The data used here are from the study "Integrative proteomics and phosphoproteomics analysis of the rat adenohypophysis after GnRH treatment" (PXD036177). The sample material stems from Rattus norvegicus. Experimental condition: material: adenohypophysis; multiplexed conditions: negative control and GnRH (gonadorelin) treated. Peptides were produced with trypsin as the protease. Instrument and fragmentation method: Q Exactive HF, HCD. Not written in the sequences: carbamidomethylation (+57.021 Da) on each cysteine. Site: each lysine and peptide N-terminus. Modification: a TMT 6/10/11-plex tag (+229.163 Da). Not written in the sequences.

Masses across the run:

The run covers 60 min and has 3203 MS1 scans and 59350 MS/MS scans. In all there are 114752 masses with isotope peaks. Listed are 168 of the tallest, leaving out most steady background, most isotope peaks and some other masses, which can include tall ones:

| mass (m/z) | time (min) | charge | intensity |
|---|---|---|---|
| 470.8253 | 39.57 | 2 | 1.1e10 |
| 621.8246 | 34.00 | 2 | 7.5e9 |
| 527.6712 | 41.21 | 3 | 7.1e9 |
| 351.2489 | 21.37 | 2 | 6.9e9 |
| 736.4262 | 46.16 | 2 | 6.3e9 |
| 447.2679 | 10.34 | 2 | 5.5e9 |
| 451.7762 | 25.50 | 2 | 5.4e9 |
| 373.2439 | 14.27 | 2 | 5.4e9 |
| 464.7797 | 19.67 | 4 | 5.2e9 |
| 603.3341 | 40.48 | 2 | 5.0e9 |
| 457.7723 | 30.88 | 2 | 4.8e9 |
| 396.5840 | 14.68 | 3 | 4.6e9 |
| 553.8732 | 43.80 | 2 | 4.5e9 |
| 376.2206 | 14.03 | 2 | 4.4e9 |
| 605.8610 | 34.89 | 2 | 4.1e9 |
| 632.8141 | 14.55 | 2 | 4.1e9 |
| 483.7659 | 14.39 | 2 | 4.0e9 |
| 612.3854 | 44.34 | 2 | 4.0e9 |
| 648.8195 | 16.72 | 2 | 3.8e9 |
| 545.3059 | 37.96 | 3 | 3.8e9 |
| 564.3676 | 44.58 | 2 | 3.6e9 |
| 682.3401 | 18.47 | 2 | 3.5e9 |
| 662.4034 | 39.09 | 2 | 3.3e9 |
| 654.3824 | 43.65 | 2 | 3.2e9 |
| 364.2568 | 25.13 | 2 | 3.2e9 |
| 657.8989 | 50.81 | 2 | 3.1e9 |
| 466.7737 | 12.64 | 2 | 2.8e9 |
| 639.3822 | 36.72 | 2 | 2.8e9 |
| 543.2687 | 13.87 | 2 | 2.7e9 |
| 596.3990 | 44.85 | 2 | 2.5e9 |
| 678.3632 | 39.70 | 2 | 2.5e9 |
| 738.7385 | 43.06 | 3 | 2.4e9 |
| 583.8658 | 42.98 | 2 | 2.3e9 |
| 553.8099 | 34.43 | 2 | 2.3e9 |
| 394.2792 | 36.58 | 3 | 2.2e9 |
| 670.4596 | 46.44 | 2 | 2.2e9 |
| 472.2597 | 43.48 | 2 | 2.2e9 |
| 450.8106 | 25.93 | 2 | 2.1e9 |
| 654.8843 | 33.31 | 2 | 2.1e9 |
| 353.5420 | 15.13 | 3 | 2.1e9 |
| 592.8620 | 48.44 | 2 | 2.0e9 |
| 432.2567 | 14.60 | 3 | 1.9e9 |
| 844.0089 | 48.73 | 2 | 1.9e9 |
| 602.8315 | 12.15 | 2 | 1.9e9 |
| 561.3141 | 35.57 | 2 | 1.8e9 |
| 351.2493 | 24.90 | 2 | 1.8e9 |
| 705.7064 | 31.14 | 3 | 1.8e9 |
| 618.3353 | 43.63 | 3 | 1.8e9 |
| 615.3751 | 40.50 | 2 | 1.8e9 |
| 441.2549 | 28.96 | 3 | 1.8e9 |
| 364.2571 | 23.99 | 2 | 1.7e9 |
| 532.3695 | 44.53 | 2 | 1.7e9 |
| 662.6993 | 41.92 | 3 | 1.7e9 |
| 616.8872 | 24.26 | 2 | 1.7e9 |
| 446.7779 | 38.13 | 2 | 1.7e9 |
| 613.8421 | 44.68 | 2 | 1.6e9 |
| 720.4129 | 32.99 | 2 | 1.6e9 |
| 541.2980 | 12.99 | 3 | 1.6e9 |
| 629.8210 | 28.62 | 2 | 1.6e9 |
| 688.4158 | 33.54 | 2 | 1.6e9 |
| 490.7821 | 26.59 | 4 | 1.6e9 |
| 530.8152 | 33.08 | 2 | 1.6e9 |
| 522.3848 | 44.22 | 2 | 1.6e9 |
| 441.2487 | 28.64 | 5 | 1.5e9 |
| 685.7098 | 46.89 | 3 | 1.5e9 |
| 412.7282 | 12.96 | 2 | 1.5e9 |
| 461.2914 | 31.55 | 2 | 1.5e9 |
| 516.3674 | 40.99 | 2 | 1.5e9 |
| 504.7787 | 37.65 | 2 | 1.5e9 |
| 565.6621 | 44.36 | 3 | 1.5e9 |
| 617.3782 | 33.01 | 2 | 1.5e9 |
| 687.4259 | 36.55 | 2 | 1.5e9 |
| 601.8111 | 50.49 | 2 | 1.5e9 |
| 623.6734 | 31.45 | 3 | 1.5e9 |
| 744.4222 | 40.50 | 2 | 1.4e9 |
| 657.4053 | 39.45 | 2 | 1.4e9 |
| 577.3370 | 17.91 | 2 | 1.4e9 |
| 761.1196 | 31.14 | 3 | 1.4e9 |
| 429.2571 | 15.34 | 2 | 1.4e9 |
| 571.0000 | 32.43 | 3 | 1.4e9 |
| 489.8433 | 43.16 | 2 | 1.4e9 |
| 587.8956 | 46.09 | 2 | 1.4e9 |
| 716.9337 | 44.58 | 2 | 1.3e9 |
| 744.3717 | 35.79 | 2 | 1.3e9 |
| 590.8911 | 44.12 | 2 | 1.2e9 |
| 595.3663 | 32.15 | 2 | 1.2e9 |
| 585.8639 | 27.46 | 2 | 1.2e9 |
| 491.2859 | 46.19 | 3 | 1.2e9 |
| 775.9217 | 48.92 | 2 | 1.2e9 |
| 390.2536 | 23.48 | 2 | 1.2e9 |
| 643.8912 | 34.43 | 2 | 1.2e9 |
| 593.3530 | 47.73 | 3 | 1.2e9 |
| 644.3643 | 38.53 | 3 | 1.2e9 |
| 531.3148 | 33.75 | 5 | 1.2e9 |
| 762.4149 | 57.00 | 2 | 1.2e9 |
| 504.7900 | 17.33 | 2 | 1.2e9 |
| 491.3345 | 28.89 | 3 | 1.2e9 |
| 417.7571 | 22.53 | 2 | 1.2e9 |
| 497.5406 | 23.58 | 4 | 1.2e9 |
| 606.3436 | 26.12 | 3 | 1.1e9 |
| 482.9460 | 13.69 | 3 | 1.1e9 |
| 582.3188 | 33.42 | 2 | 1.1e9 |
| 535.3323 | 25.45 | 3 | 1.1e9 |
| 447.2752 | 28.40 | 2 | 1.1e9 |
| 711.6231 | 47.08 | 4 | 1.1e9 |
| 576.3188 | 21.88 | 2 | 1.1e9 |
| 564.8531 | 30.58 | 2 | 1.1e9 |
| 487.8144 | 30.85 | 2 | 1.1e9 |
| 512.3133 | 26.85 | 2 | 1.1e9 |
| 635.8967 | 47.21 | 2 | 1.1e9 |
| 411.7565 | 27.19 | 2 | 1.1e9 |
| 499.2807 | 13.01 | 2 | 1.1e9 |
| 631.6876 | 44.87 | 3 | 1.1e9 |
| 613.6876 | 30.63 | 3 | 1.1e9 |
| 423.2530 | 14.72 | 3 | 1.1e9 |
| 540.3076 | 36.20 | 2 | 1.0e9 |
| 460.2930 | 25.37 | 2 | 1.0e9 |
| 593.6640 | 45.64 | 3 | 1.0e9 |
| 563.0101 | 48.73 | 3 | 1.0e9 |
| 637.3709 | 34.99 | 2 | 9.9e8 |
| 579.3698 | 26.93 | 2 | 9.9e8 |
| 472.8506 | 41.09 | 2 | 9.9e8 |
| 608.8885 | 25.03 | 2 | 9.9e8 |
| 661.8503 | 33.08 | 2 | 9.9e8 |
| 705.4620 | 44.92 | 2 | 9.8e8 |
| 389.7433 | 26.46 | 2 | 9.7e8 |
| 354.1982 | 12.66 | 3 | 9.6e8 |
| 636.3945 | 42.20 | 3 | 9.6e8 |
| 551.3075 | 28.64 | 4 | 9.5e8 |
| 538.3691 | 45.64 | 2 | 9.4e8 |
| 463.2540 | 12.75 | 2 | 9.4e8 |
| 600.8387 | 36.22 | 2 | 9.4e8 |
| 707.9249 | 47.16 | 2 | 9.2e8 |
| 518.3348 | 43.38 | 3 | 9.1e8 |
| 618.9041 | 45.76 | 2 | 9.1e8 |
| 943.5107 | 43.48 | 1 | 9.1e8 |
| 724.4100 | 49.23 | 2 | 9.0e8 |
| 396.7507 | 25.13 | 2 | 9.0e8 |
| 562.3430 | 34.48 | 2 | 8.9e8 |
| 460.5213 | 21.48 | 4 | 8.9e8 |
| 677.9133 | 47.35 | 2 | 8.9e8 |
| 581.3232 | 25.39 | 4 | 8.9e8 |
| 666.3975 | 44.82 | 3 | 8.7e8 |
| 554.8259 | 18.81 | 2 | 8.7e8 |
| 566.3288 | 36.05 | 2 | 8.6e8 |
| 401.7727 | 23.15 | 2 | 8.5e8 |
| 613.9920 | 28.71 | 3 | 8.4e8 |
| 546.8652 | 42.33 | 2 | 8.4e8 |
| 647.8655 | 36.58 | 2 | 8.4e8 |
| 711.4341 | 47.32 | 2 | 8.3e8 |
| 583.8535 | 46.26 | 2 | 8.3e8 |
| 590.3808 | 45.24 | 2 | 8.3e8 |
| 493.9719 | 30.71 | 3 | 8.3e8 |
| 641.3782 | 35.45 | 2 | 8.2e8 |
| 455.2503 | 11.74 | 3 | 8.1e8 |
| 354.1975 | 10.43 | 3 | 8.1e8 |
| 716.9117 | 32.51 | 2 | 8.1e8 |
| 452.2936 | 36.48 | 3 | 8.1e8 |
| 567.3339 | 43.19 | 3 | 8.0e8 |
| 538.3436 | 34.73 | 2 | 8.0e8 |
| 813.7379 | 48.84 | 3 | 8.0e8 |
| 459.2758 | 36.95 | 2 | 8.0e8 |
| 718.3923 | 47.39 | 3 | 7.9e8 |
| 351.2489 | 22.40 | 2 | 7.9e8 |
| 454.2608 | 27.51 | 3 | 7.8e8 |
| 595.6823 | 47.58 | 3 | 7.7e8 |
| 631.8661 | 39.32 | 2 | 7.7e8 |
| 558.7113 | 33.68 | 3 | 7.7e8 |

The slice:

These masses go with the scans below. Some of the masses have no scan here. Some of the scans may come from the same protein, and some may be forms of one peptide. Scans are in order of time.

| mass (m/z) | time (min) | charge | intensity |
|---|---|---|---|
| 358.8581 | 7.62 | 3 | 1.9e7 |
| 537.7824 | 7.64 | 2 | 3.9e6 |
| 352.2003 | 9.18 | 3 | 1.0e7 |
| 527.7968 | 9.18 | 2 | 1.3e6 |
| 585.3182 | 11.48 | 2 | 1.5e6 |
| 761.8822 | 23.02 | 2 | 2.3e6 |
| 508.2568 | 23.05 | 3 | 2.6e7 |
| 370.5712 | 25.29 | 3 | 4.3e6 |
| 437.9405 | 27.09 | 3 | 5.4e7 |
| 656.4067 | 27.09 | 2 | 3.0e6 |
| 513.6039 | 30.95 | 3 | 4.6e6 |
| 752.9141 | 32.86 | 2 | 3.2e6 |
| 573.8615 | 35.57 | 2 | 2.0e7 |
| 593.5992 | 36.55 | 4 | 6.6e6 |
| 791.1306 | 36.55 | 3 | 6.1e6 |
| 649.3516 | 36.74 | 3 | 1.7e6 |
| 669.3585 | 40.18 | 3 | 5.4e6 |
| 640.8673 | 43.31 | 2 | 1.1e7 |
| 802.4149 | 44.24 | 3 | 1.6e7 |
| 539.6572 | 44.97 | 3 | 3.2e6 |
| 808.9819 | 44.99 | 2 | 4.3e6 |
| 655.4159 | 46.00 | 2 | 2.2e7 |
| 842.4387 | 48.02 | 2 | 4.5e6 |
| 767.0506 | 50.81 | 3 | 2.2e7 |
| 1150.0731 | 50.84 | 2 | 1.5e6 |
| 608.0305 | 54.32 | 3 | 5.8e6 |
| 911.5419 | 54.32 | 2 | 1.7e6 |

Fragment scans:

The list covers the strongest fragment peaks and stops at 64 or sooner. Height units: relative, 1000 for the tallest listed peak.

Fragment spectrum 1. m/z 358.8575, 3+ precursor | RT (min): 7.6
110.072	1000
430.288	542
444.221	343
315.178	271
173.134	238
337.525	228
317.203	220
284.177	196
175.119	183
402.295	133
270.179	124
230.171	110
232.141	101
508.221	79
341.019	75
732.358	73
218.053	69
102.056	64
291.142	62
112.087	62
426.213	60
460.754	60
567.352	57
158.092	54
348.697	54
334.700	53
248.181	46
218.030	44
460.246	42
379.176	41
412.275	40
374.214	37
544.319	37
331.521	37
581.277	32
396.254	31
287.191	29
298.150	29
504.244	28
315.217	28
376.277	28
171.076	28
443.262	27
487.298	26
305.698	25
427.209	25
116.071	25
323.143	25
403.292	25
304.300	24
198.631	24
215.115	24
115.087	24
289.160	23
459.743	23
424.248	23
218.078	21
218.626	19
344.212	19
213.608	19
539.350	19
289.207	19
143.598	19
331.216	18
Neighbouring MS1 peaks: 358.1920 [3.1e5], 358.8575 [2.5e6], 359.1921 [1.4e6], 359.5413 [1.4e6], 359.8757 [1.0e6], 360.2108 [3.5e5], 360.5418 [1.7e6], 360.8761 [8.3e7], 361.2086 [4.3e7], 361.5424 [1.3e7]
Proposed peptides:
  SLHEM[Oxidation]GR, 0.99
Ion assignments: 110.072 (Imm-H), 430.288 (b2), 444.221 (y4-64), 315.178 (y3-64), 337.525 (precursor-64(3+)), 317.203 (b1), 284.177 (b3(2+)), 175.119 (y1), 402.295 (a2), 230.171 (cleaved tag), 232.141 (y2), 508.221 (y4), 102.056 (Imm-E), 291.142 (y5-64(2+)), 112.087 (Imm-R-17), 567.352 (b3), 158.092 (y1-17), 348.697 (b4(2+)), 379.176 (y3), 412.275 (b2-18), 581.277 (y5-64), 323.143 (y5(2+)), 215.115 (y2-17), 539.350 (a3), 289.207 (a1)

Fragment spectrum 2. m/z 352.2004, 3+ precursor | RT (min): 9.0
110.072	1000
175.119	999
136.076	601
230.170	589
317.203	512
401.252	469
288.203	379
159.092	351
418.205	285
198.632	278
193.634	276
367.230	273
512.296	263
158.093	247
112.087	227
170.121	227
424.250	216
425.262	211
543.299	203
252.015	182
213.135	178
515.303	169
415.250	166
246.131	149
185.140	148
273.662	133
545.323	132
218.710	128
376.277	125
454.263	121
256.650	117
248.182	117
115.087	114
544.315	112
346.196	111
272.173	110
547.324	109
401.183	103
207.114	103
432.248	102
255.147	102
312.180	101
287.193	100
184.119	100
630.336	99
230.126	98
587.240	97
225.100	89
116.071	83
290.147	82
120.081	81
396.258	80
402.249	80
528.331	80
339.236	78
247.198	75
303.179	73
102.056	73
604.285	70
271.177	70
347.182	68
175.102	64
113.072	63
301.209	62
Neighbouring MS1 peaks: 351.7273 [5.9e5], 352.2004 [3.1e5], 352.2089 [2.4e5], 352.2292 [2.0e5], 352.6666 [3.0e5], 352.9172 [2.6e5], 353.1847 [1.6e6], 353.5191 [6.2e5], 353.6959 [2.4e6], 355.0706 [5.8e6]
Proposed peptides:
  SPESHLR, 0.95
Ion assignments: 110.072 (Imm-H), 175.119 (y1), 230.170 (cleaved tag), 317.203 (b1), 288.203 (y2), 512.296 (y4), 158.093 (y1-17), 112.087 (Imm-R-17), 425.262 (y3), 543.299 (b3), 213.135 (y3(2+)), 515.303 (a3), 256.650 (y4(2+)), 346.196 (precursor-18(3+)), 630.336 (b4), 102.056 (Imm-E), 271.177 (y2-17)

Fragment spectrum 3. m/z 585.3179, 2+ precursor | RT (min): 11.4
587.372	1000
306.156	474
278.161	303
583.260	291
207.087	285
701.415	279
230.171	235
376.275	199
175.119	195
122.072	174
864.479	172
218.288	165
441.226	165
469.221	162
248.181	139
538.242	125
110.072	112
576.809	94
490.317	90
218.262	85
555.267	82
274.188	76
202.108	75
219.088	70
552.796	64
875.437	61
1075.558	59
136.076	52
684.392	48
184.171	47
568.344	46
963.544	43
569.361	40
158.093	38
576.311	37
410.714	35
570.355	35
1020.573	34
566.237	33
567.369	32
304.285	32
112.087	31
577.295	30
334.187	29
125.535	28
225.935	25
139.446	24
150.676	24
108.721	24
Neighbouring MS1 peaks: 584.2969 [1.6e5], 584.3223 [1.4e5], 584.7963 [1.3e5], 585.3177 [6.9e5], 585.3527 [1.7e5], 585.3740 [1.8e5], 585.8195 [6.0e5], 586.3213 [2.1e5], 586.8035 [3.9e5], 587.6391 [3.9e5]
Proposed peptides: no reliable match

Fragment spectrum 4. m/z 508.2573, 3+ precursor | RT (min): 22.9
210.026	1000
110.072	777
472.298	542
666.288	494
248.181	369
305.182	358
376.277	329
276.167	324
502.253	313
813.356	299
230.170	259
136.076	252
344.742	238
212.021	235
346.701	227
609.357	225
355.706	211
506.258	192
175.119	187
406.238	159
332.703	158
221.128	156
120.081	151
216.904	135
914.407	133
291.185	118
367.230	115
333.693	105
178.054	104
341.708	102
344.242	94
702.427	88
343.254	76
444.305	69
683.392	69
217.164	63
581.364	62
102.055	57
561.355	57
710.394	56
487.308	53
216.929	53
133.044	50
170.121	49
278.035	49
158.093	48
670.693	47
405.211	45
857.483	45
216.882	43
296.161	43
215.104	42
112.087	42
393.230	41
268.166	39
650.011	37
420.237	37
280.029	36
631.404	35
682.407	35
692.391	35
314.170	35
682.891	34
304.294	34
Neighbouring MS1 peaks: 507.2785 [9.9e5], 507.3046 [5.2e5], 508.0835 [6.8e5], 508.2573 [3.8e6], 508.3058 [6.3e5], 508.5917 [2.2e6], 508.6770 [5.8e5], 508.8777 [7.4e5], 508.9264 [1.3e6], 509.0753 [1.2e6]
Proposed peptides:
  LEHTFCTETR, 0.99
Ion assignments: 110.072 (Imm-H), 472.298 (b2), 666.288 (y5), 305.182 (b3(2+)), 276.167 (y2), 502.253 (precursor-18(3+)), 813.356 (y6), 230.170 (cleaved tag), 346.701 (b4-18(2+)), 609.357 (b3), 355.706 (b4(2+)), 506.258 (y4), 175.119 (y1), 120.081 (Imm-F), 914.407 (y7), 343.254 (b1), 444.305 (a2), 581.364 (a3), 102.055 (Imm-E), 133.044 (Imm-C(cam)), 158.093 (y1-17), 405.211 (y3), 112.087 (Imm-R-17), 420.237 (b5-18(2+)), 692.391 (b4-18)

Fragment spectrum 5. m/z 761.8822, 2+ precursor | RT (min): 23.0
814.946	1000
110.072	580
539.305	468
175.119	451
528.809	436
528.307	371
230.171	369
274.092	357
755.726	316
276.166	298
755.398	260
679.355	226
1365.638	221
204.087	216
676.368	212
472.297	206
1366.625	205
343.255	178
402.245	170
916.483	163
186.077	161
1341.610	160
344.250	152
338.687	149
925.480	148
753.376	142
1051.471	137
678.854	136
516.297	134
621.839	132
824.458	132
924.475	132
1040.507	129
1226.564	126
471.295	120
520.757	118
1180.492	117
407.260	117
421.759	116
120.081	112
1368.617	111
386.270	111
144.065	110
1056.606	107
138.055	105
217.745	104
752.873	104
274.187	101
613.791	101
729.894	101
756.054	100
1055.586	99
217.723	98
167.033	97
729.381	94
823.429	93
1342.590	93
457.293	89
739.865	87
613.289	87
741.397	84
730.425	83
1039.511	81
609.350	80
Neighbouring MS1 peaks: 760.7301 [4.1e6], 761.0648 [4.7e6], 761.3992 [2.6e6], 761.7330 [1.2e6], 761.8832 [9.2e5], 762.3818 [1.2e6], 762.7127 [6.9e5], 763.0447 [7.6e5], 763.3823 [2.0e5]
The same neutral mass as scan 4, at another charge and at about the same time. The peaks in common include that scan's b1, b2, b3, y1 and y2.
Proposed peptides:
  LEHTFCTETR, 0.60
Ion assignments: 110.072 (Imm-H), 175.119 (y1), 230.171 (cleaved tag), 276.166 (y2), 472.297 (b2), 343.255 (b1), 753.376 (precursor-17(2+)), 1051.471 (y8), 120.081 (Imm-F), 752.873 (precursor-18(2+)), 609.350 (b3)

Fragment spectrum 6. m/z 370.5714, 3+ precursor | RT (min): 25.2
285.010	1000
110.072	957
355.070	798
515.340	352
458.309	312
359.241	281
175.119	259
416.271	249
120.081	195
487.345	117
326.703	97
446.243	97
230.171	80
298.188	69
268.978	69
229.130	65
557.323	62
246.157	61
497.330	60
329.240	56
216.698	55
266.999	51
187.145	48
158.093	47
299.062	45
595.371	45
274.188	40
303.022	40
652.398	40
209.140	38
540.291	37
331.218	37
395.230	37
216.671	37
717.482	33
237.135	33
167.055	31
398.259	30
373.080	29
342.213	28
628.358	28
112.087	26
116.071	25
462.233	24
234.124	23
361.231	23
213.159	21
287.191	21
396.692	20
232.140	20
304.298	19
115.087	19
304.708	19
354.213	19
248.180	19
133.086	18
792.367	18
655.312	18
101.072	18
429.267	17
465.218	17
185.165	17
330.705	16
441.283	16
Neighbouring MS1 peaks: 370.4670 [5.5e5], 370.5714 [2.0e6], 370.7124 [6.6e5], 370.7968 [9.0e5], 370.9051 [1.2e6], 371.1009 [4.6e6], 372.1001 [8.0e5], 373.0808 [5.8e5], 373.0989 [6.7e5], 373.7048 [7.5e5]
Proposed peptides:
  VSVHVLAR, 0.99
Ion assignments: 110.072 (Imm-H), 515.340 (b3), 458.309 (y4), 359.241 (y3), 175.119 (y1), 416.271 (b2), 487.345 (a3), 326.703 (b4(2+)), 230.171 (cleaved tag), 298.188 (y5(2+)), 229.130 (y2-17), 246.157 (y2), 497.330 (b3-18), 329.240 (b1), 158.093 (y1-17), 595.371 (y5), 652.398 (b4), 209.140 (int. VH-28), 237.135 (int. VH), 398.259 (b2-18), 342.213 (y3-17), 112.087 (Imm-R-17), 213.159 (int. VL), 185.165 (int. VL-28), 441.283 (y4-17)

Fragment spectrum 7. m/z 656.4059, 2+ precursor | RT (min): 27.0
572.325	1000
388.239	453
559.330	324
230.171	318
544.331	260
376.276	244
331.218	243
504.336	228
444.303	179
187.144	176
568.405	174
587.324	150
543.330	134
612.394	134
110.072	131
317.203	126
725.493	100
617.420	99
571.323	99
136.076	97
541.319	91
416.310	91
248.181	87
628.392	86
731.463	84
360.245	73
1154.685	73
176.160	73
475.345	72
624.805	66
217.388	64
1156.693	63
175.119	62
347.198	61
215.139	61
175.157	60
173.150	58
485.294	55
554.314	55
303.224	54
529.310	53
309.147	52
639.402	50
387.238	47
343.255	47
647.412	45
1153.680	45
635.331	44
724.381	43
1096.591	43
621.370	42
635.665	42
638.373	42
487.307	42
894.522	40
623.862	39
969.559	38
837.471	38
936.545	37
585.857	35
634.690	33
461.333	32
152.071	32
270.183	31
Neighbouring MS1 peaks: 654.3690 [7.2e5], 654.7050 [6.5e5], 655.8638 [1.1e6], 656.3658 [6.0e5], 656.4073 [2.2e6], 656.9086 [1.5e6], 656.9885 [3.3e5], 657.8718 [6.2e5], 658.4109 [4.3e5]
Proposed peptides:
  IEDHIVK, 0.98
Ion assignments: 559.330 (a3), 230.171 (cleaved tag), 376.276 (y1), 444.303 (a2), 587.324 (b3), 110.072 (Imm-H), 725.493 (y4), 475.345 (y2), 343.255 (b1), 724.381 (b4), 969.559 (y6), 837.471 (b5), 936.545 (b6)

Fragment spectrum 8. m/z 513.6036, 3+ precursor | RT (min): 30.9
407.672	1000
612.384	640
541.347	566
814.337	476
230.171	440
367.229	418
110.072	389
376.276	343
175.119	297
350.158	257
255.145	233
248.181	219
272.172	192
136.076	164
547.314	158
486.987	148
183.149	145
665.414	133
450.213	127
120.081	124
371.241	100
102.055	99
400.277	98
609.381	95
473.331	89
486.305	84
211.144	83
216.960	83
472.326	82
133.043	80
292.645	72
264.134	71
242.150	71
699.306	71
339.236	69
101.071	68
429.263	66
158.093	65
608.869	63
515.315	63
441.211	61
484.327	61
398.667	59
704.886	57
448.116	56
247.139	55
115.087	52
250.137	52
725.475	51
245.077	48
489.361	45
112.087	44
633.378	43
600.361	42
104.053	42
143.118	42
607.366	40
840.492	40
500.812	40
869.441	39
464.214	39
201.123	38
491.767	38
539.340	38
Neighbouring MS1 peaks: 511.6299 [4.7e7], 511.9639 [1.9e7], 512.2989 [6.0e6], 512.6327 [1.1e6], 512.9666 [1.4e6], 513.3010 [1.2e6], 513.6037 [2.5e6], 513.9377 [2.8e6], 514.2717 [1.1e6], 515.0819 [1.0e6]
Proposed peptides:
  HCGDDIAGLVPR, 0.99
Ion assignments: 407.672 (b5(2+)), 612.384 (y6), 541.347 (y5), 814.337 (b5), 230.171 (cleaved tag), 367.229 (b1), 110.072 (Imm-H), 175.119 (y1), 350.158 (b4(2+)), 255.145 (y2-17), 272.172 (y2), 371.241 (y3), 133.043 (Imm-C(cam)), 292.645 (b3(2+)), 264.134 (b2(2+)), 242.150 (int. IAG), 699.306 (b4), 339.236 (a1), 158.093 (y1-17), 484.327 (y4), 398.667 (b5-18(2+)), 448.116 (int. CGDD), 725.475 (y7), 112.087 (Imm-R-17), 840.492 (y8), 464.214 (b6(2+))

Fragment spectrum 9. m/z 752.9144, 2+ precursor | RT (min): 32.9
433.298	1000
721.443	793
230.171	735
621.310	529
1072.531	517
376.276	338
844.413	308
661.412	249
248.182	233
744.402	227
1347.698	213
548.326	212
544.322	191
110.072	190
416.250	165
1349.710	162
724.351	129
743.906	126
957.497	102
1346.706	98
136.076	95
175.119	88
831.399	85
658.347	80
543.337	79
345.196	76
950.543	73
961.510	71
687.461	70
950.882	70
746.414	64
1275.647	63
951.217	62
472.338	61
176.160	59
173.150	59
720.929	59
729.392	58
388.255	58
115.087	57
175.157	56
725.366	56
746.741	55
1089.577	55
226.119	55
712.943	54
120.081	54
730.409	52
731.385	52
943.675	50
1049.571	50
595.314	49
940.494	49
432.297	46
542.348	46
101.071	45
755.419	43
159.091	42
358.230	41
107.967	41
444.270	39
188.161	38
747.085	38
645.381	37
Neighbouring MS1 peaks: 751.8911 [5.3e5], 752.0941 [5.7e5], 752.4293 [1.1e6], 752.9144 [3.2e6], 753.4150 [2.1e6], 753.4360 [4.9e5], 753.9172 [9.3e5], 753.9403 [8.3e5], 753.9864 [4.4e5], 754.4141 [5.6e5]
Proposed peptides:
  WQNADLN[Deamidated]GK, 0.99
Ion assignments: 433.298 (y2), 230.171 (cleaved tag), 1072.531 (b7), 376.276 (y1), 844.413 (b5), 661.412 (y4), 744.402 (precursor-17(2+)), 548.326 (y3), 416.250 (b1), 743.906 (precursor-18(2+)), 957.497 (b6), 658.347 (b3), 961.510 (y7), 729.392 (b4), 388.255 (a1), 1089.577 (y8), 101.071 (Imm-Q), 159.091 (Imm-W)

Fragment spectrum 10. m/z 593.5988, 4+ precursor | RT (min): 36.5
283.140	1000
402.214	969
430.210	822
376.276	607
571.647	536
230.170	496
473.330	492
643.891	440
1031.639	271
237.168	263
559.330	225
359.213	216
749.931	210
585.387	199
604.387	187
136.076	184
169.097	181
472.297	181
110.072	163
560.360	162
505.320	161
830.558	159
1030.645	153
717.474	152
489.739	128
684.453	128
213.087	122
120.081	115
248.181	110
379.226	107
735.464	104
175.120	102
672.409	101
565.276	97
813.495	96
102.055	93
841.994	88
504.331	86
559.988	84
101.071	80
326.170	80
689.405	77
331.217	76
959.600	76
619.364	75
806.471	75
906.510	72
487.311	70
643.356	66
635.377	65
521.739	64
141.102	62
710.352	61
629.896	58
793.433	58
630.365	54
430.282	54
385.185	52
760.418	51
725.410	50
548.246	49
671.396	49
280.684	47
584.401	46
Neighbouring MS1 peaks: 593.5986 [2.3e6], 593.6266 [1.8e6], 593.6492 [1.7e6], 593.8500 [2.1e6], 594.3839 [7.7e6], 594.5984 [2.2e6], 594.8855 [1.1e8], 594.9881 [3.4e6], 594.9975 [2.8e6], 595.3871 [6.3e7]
Proposed peptides:
  TVELQEKPDLAESPK, 0.99
Ion assignments: 376.276 (y1), 230.170 (cleaved tag), 473.330 (y2), 643.891 (b7(2+)), 237.168 (y2(2+)), 559.330 (b3), 749.931 (b9(2+)), 560.360 (y3), 672.409 (b4), 102.055 (Imm-E), 841.994 (b11(2+)), 101.071 (Imm-Q), 326.170 (int. PDL), 689.405 (y4), 331.217 (b1), 806.471 (b10(2+)), 906.510 (b12(2+)), 635.377 (b7-17(2+)), 430.282 (b2), 671.396 (y4-18), 280.684 (y3(2+))

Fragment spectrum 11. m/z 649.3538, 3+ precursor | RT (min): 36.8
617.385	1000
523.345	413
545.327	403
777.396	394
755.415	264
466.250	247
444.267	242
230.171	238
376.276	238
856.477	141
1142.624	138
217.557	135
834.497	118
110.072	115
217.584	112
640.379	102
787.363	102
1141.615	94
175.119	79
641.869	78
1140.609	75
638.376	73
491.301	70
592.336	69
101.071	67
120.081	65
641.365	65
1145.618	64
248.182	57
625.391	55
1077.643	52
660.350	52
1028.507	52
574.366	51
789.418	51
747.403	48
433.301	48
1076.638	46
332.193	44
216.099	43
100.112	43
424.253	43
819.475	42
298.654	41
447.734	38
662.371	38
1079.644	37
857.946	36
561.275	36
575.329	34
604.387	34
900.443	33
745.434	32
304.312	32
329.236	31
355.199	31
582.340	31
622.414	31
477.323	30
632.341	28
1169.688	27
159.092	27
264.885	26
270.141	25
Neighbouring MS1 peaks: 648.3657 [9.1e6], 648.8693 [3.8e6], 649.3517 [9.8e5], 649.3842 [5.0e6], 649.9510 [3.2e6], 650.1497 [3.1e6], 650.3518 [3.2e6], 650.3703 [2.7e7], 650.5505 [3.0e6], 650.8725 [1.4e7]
Proposed peptides:
  NCGPELQVTNIDK, 0.85
Ion assignments: 230.171 (cleaved tag), 376.276 (y1), 787.363 (b5), 491.301 (y2), 101.071 (Imm-Q), 1028.507 (b7), 819.475 (y5), 561.275 (b3), 604.387 (y3), 900.443 (b6)

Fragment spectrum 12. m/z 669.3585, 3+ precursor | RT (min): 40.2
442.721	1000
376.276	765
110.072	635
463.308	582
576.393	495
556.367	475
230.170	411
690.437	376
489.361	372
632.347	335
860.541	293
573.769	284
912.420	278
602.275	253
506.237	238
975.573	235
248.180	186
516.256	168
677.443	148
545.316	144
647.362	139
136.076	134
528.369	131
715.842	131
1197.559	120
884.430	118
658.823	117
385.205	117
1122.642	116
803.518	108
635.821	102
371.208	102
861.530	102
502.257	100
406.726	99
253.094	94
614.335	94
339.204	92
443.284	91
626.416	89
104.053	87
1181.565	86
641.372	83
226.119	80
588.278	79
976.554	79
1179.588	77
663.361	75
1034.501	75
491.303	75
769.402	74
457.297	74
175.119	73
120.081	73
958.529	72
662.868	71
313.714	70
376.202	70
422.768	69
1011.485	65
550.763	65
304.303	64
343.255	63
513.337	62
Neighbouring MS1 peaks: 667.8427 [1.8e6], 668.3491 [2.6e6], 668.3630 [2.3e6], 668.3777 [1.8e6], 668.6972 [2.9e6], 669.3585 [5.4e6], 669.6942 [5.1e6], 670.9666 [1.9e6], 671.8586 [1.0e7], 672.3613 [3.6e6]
Proposed peptides:
  DSLSHDFN[Deamidated]GLNLSK, 0.99
Ion assignments: 442.721 (b6(2+)), 376.276 (y1), 110.072 (Imm-H), 463.308 (y2), 576.393 (y3), 230.170 (cleaved tag), 690.437 (y4), 632.347 (b4), 860.541 (y6), 573.769 (b8(2+)), 602.275 (b9(2+)), 975.573 (y7), 516.256 (b7(2+)), 545.316 (b3), 715.842 (b11(2+)), 884.430 (b6), 658.823 (b10(2+)), 385.205 (b5(2+)), 1122.642 (y8), 803.518 (y5), 253.094 (int. HD), 614.335 (b4-18), 663.361 (precursor-18(3+)), 769.402 (b5), 120.081 (Imm-F), 958.529 (y7-17), 376.202 (b5-18(2+))

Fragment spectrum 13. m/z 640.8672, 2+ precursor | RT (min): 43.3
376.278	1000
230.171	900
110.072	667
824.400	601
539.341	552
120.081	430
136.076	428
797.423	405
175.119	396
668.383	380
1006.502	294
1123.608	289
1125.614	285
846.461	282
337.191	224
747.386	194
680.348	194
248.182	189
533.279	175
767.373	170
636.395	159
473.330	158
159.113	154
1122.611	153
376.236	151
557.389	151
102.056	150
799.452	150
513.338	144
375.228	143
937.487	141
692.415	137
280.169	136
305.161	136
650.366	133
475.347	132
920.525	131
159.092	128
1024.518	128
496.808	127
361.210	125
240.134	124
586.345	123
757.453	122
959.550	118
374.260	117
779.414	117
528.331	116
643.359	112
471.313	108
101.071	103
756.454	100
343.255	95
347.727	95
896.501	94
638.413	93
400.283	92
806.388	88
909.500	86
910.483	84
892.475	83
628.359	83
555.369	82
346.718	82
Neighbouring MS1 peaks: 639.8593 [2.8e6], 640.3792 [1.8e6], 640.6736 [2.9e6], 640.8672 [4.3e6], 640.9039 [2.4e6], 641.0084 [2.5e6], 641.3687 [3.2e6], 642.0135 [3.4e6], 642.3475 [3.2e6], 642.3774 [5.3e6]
Proposed peptides:
  MVESAVIFR, 0.90
Ion assignments: 230.171 (cleaved tag), 120.081 (Imm-F), 175.119 (y1), 846.461 (b6), 747.386 (b5), 102.056 (Imm-E), 692.415 (y6), 305.161 (y2-17), 920.525 (y8), 361.210 (b1), 959.550 (b7)
Probably mixed in: DTSFSGLSVEEYK [z=3] - 376.278 (y1), 533.279 (b3), 539.341 (y2), 668.383 (y3), 680.348 (b4), 797.423 (y4), 824.400 (b6), 896.501 (y5), 937.487 (b7), 1024.518 (b8)

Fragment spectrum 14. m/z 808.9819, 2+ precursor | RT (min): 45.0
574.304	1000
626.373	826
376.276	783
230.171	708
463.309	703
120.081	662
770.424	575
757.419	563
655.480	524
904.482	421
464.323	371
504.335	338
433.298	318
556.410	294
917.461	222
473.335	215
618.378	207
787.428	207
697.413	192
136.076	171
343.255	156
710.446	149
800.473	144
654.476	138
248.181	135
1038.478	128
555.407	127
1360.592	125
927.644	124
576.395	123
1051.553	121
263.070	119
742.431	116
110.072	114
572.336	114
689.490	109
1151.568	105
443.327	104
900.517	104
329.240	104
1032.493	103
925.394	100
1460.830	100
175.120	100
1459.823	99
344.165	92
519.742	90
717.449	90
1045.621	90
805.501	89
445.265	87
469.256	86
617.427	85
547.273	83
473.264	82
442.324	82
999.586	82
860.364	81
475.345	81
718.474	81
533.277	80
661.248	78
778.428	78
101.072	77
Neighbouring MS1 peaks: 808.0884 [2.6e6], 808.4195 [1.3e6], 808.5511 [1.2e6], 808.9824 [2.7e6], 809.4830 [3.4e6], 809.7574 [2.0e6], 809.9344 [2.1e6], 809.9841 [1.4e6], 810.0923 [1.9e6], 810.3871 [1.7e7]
Proposed peptides:
  GWVNTLVGGQK, 0.99
Ion assignments: 376.276 (y1), 230.171 (cleaved tag), 504.335 (y2), 618.378 (y4), 787.428 (b5), 800.473 (precursor-17(2+)), 572.336 (b3), 900.517 (b6), 717.449 (y5), 1045.621 (y8), 999.586 (b7), 101.072 (Imm-Q)

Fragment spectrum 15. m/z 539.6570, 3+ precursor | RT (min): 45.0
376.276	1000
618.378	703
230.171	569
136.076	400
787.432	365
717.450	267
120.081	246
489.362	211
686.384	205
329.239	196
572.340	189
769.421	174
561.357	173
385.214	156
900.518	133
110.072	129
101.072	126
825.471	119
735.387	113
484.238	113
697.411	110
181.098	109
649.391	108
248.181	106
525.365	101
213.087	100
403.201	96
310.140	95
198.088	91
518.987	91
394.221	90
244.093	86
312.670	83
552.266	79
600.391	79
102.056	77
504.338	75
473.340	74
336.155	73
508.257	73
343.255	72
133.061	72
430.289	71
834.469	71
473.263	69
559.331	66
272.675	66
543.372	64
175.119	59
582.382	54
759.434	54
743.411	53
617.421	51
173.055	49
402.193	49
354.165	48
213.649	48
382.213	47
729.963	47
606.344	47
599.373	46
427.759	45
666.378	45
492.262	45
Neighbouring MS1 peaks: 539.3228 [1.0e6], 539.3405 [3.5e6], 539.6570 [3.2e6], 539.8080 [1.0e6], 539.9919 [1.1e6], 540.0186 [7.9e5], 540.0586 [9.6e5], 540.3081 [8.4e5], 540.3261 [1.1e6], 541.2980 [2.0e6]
The same neutral mass as scan 14, in a different charge state and at about the same time. Recurring here: that scan's b3, b5, b6, y1, y2, y4 and y5.
Proposed peptides:
  GWVNTLVGGQK, 0.99
Ion assignments: 376.276 (y1), 618.378 (y4), 230.171 (cleaved tag), 787.432 (b5), 717.450 (y5), 686.384 (b4), 572.340 (b3), 769.421 (b5-18), 561.357 (y3), 900.518 (b6), 101.072 (Imm-Q), 504.338 (y2), 759.434 (a5)

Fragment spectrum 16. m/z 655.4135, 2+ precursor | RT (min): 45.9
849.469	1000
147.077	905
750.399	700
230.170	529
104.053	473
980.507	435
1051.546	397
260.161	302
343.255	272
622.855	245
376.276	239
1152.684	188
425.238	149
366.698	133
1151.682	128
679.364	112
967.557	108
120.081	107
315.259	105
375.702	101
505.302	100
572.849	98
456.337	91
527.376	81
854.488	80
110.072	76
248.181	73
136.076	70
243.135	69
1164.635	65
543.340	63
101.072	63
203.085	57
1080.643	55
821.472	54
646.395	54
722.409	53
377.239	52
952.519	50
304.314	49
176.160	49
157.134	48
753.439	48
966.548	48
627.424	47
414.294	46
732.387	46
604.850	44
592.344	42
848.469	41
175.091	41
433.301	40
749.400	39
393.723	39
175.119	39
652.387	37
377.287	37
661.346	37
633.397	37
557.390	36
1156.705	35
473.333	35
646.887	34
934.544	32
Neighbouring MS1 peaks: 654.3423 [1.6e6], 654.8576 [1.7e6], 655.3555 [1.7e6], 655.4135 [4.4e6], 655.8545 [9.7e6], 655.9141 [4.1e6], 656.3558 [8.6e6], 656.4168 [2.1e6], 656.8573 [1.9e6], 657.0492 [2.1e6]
Proposed peptides:
  LLTTFEK, 0.90
Ion assignments: 230.170 (cleaved tag), 343.255 (b1), 376.276 (y1), 967.557 (y6), 120.081 (Imm-F), 315.259 (a1), 456.337 (b2), 854.488 (y5), 646.395 (precursor-18(2+)), 753.439 (y4), 652.387 (y3), 557.390 (b3), 646.887 (precursor-17(2+)), 934.544 (b6)

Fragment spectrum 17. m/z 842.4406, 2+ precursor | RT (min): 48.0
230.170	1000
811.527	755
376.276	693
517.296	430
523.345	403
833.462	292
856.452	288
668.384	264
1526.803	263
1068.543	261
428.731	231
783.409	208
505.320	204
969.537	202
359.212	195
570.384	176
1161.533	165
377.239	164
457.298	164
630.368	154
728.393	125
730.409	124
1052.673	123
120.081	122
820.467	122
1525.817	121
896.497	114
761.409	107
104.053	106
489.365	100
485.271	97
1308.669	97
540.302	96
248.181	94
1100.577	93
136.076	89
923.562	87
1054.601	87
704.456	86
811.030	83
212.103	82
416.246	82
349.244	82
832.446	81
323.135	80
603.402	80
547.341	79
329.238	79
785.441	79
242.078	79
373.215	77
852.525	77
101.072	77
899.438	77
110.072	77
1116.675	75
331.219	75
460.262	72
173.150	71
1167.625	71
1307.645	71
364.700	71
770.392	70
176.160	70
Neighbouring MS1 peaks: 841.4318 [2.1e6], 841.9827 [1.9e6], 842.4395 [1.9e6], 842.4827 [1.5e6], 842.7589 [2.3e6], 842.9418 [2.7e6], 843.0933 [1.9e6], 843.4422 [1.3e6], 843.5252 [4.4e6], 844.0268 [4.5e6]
Proposed peptides:
  FYTEEFDFK, 0.99
Ion assignments: 230.170 (cleaved tag), 376.276 (y1), 523.345 (y2), 1161.533 (b7), 377.239 (b1), 120.081 (Imm-F), 540.302 (b2), 136.076 (Imm-Y), 349.244 (a1), 785.441 (y4), 899.438 (b5), 1307.645 (y8), 770.392 (b4)

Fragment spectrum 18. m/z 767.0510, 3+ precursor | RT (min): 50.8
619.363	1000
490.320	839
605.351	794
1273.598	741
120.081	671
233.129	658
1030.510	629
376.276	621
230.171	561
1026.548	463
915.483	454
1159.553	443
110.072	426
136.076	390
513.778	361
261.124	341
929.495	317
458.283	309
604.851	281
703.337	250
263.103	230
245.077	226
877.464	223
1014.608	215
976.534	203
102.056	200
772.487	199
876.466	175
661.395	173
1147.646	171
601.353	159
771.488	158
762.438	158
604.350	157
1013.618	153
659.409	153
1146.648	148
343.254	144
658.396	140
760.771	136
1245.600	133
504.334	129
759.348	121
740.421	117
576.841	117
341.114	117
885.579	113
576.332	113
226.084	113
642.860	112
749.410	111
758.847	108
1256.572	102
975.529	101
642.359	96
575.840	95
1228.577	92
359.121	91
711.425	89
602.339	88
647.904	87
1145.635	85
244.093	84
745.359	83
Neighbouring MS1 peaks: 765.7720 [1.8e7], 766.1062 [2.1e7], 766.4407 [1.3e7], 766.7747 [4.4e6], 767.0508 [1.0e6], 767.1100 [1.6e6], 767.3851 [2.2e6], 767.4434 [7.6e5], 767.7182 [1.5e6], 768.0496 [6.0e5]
Proposed peptides:
  IDFYFDENPYFENK, 0.99
Ion assignments: 619.363 (y3), 490.320 (y2), 605.351 (b3), 1273.598 (b8), 120.081 (Imm-F), 233.129 (int. PY-28), 1030.510 (b6), 376.276 (y1), 230.171 (cleaved tag), 1026.548 (y6), 915.483 (b5), 1159.553 (b7), 136.076 (Imm-Y), 513.778 (y6(2+)), 261.124 (int. PY), 929.495 (y5), 458.283 (b2), 263.103 (int. DF), 245.077 (int. DE), 102.056 (Imm-E), 601.353 (y3-18), 343.254 (b1), 1245.600 (a8), 226.084 (int. EN-18), 749.410 (y4-17), 1256.572 (b8-17), 359.121 (int. DEN), 602.339 (y3-17), 244.093 (int. EN)
Probably mixed in: SLVEIIEHGLVDEQQK [z=3] - 504.334 (y2), 658.396 (b4), 771.488 (b5), 876.466 (y5), 975.529 (y6), 1145.635 (y8)

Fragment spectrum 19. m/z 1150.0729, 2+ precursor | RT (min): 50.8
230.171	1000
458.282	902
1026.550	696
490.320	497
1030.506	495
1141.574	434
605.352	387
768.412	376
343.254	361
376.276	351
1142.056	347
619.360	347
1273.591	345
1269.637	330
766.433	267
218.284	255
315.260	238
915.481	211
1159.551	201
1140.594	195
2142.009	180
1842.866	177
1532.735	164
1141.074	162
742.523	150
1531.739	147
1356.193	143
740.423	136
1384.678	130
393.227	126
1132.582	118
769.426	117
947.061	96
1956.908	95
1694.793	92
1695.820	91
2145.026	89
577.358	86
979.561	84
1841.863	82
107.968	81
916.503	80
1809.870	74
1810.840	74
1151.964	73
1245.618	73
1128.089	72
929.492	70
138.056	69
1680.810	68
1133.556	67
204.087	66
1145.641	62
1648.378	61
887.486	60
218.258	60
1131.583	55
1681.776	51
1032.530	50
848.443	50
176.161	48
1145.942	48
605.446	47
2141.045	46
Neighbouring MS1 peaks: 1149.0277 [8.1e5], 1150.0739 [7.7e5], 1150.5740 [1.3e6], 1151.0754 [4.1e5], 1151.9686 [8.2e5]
Same neutral mass as scan 18, in a different charge state and at about the same time. The peaks in common include that scan's b6, b7, b8, y1, y2, y3, y5 and y6.
Proposed peptides:
  IDFYFDENPYFENK, 0.99
Ion assignments: 230.171 (cleaved tag), 458.282 (b2), 1026.550 (y6), 490.320 (y2), 1030.506 (b6), 1141.574 (precursor-17(2+)), 605.352 (b3), 768.412 (b4), 343.254 (b1), 376.276 (y1), 619.360 (y3), 1273.591 (b8), 1269.637 (y8), 766.433 (y4), 315.260 (a1), 915.481 (b5), 1159.551 (b7), 1140.594 (y7), 1842.866 (y12 M+1), 1532.735 (y10 M+1), 1141.074 (precursor-18(2+)), 1531.739 (y10), 740.423 (a4), 1384.678 (y9), 1956.908 (y13), 1694.793 (y11), 577.358 (a3), 1841.863 (y12), 929.492 (y5), 887.486 (a5)

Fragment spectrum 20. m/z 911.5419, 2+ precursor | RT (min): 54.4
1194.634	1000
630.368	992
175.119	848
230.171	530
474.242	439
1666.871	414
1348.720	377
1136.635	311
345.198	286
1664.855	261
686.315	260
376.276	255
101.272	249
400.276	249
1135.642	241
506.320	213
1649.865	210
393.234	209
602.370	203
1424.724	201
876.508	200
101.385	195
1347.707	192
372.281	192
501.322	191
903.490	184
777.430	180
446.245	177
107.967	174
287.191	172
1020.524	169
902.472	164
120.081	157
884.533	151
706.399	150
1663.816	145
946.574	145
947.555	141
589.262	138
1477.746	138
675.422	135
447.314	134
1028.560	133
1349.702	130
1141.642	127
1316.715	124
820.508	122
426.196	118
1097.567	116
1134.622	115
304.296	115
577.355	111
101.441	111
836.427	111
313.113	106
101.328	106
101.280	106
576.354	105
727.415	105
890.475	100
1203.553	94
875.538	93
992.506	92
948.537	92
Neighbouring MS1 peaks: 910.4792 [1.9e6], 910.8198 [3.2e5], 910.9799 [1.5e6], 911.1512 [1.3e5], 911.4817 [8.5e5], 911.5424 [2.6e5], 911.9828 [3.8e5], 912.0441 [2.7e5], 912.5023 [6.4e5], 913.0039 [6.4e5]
Proposed peptides:
  YIAEAVASIVEAK, 0.99
Ion assignments: 230.171 (cleaved tag), 376.276 (y1), 506.320 (b2), 393.234 (b1), 876.508 (b6), 777.430 (b5), 706.399 (b4), 946.574 (y7), 947.555 (b7), 675.422 (y4), 447.314 (y2), 577.355 (b3), 576.354 (y3), 875.538 (y6)
Probably mixed in: GITEPPFGIFVFDR [z=2] - 175.119 (y1), 400.276 (b2), 501.322 (b3), 630.368 (b4), 727.415 (b5), 1028.560 (b8), 1141.642 (b9), 1194.634 (y10), 1424.724 (y12)

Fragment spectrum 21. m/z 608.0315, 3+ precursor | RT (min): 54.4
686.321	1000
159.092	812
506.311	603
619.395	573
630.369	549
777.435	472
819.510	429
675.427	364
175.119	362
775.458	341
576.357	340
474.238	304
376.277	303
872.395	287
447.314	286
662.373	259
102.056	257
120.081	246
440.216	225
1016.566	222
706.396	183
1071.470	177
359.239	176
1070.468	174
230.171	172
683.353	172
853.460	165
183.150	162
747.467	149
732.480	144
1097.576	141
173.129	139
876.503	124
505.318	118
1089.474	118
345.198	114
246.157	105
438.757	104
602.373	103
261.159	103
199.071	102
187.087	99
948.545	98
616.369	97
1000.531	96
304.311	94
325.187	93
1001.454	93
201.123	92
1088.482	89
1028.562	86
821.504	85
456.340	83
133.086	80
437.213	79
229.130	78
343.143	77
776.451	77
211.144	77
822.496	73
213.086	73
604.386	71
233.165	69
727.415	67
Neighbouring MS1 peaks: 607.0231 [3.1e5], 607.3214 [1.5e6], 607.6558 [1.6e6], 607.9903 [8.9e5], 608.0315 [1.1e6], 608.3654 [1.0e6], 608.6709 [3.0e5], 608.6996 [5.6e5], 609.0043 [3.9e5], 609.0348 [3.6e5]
Same neutral mass as scan 20, at another charge and at about the same time. Shared peaks include scan 20's b4, b5, b6, y1, y2, y3 and y4.
Proposed peptides:
  YIAEAVASIVEAK, 0.99
Ion assignments: 777.435 (b5), 675.427 (y4), 576.357 (y3), 376.277 (y1), 447.314 (y2), 102.056 (Imm-E), 1016.566 (b8-18), 706.396 (b4), 230.171 (cleaved tag), 876.503 (b6)
Probably mixed in: DEPDWESLIFLAR [z=3] - 175.119 (y1), 246.157 (y2), 359.239 (y3), 474.238 (b2), 506.311 (y4), 619.395 (y5), 686.321 (b4), 732.480 (y6), 819.510 (y7), 872.395 (b5), 1088.482 (b7)

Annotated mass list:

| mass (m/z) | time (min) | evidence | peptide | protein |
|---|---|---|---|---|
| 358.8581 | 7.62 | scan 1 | SLHEM[Oxidation]GR | Mri1 |
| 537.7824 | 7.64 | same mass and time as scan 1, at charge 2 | SLHEM[Oxidation]GR | Mri1 |
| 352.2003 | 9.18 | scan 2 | SPESHLR | Upf2 |
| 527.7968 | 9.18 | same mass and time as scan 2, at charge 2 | SPESHLR | Upf2 |
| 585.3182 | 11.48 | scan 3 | unknown | - |
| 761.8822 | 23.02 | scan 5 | LEHTFCTETR (uncertain) | Mri1, if the peptide is right |
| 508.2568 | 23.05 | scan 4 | LEHTFCTETR | Mri1 |
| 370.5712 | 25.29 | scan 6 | VSVHVLAR | Ide |
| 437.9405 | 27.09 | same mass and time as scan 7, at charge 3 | IEDHIVK | Ide |
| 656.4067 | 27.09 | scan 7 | IEDHIVK | Ide |
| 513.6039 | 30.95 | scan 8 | HCGDDIAGLVPR | Upf2 |
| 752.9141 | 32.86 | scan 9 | WQNADLN[Deamidated]GK | Ide |
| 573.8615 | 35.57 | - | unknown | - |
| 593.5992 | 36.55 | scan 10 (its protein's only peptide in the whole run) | TVELQEKPDLAESPK | Rrp7a (rests on one peptide) |
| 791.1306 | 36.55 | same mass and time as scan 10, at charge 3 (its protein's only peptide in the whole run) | TVELQEKPDLAESPK | Rrp7a (rests on one peptide) |
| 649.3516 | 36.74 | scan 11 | NCGPELQVTNIDK | Tut7 |
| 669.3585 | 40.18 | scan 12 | DSLSHDFN[Deamidated]GLNLSK | Upf2 |
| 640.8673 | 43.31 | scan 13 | MVESAVIFR | Upf2 |
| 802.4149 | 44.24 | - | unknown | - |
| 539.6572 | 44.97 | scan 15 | GWVNTLVGGQK | Ide |
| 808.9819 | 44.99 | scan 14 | GWVNTLVGGQK | Ide |
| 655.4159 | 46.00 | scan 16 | LLTTFEK | a variant or close relative of Tut7 |
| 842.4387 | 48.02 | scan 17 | FYTEEFDFK | Tut7 |
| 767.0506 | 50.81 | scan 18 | IDFYFDENPYFENK | Set |
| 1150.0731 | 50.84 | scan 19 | IDFYFDENPYFENK | Set |
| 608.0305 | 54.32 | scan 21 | YIAEAVASIVEAK | Upf2 |
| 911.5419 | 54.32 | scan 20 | YIAEAVASIVEAK | Upf2 |

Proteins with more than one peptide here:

- Scans 1 and 4: 2 peptides of Methylthioribose-1-phosphate isomerase (Mri1, Q5HZE4). These scans cover residues 187-203 of its 369 residues. Scan 5 may belong here too.
- Scans 2, 8, 12, 13, 20 and 21: 5 peptides of UPF2, regulator of nonsense mediated mRNA decay (Upf2, A0ABK0L3P4). These scans cover residues 194-220, 321-332, 723-729 and 889-897 of its 1277 residues.
- Scans 6, 7, 9, 14 and 15: 4 peptides of Insulin-degrading enzyme (Ide, P35559). These scans cover residues 50-56, 354-364, 513-521 and 954-961 of its 1019 residues.
- Scans 11, 16 and 17: 3 peptides of RNA uridylyltransferase (Tut7, A0A8I6GE00) or of its close relatives.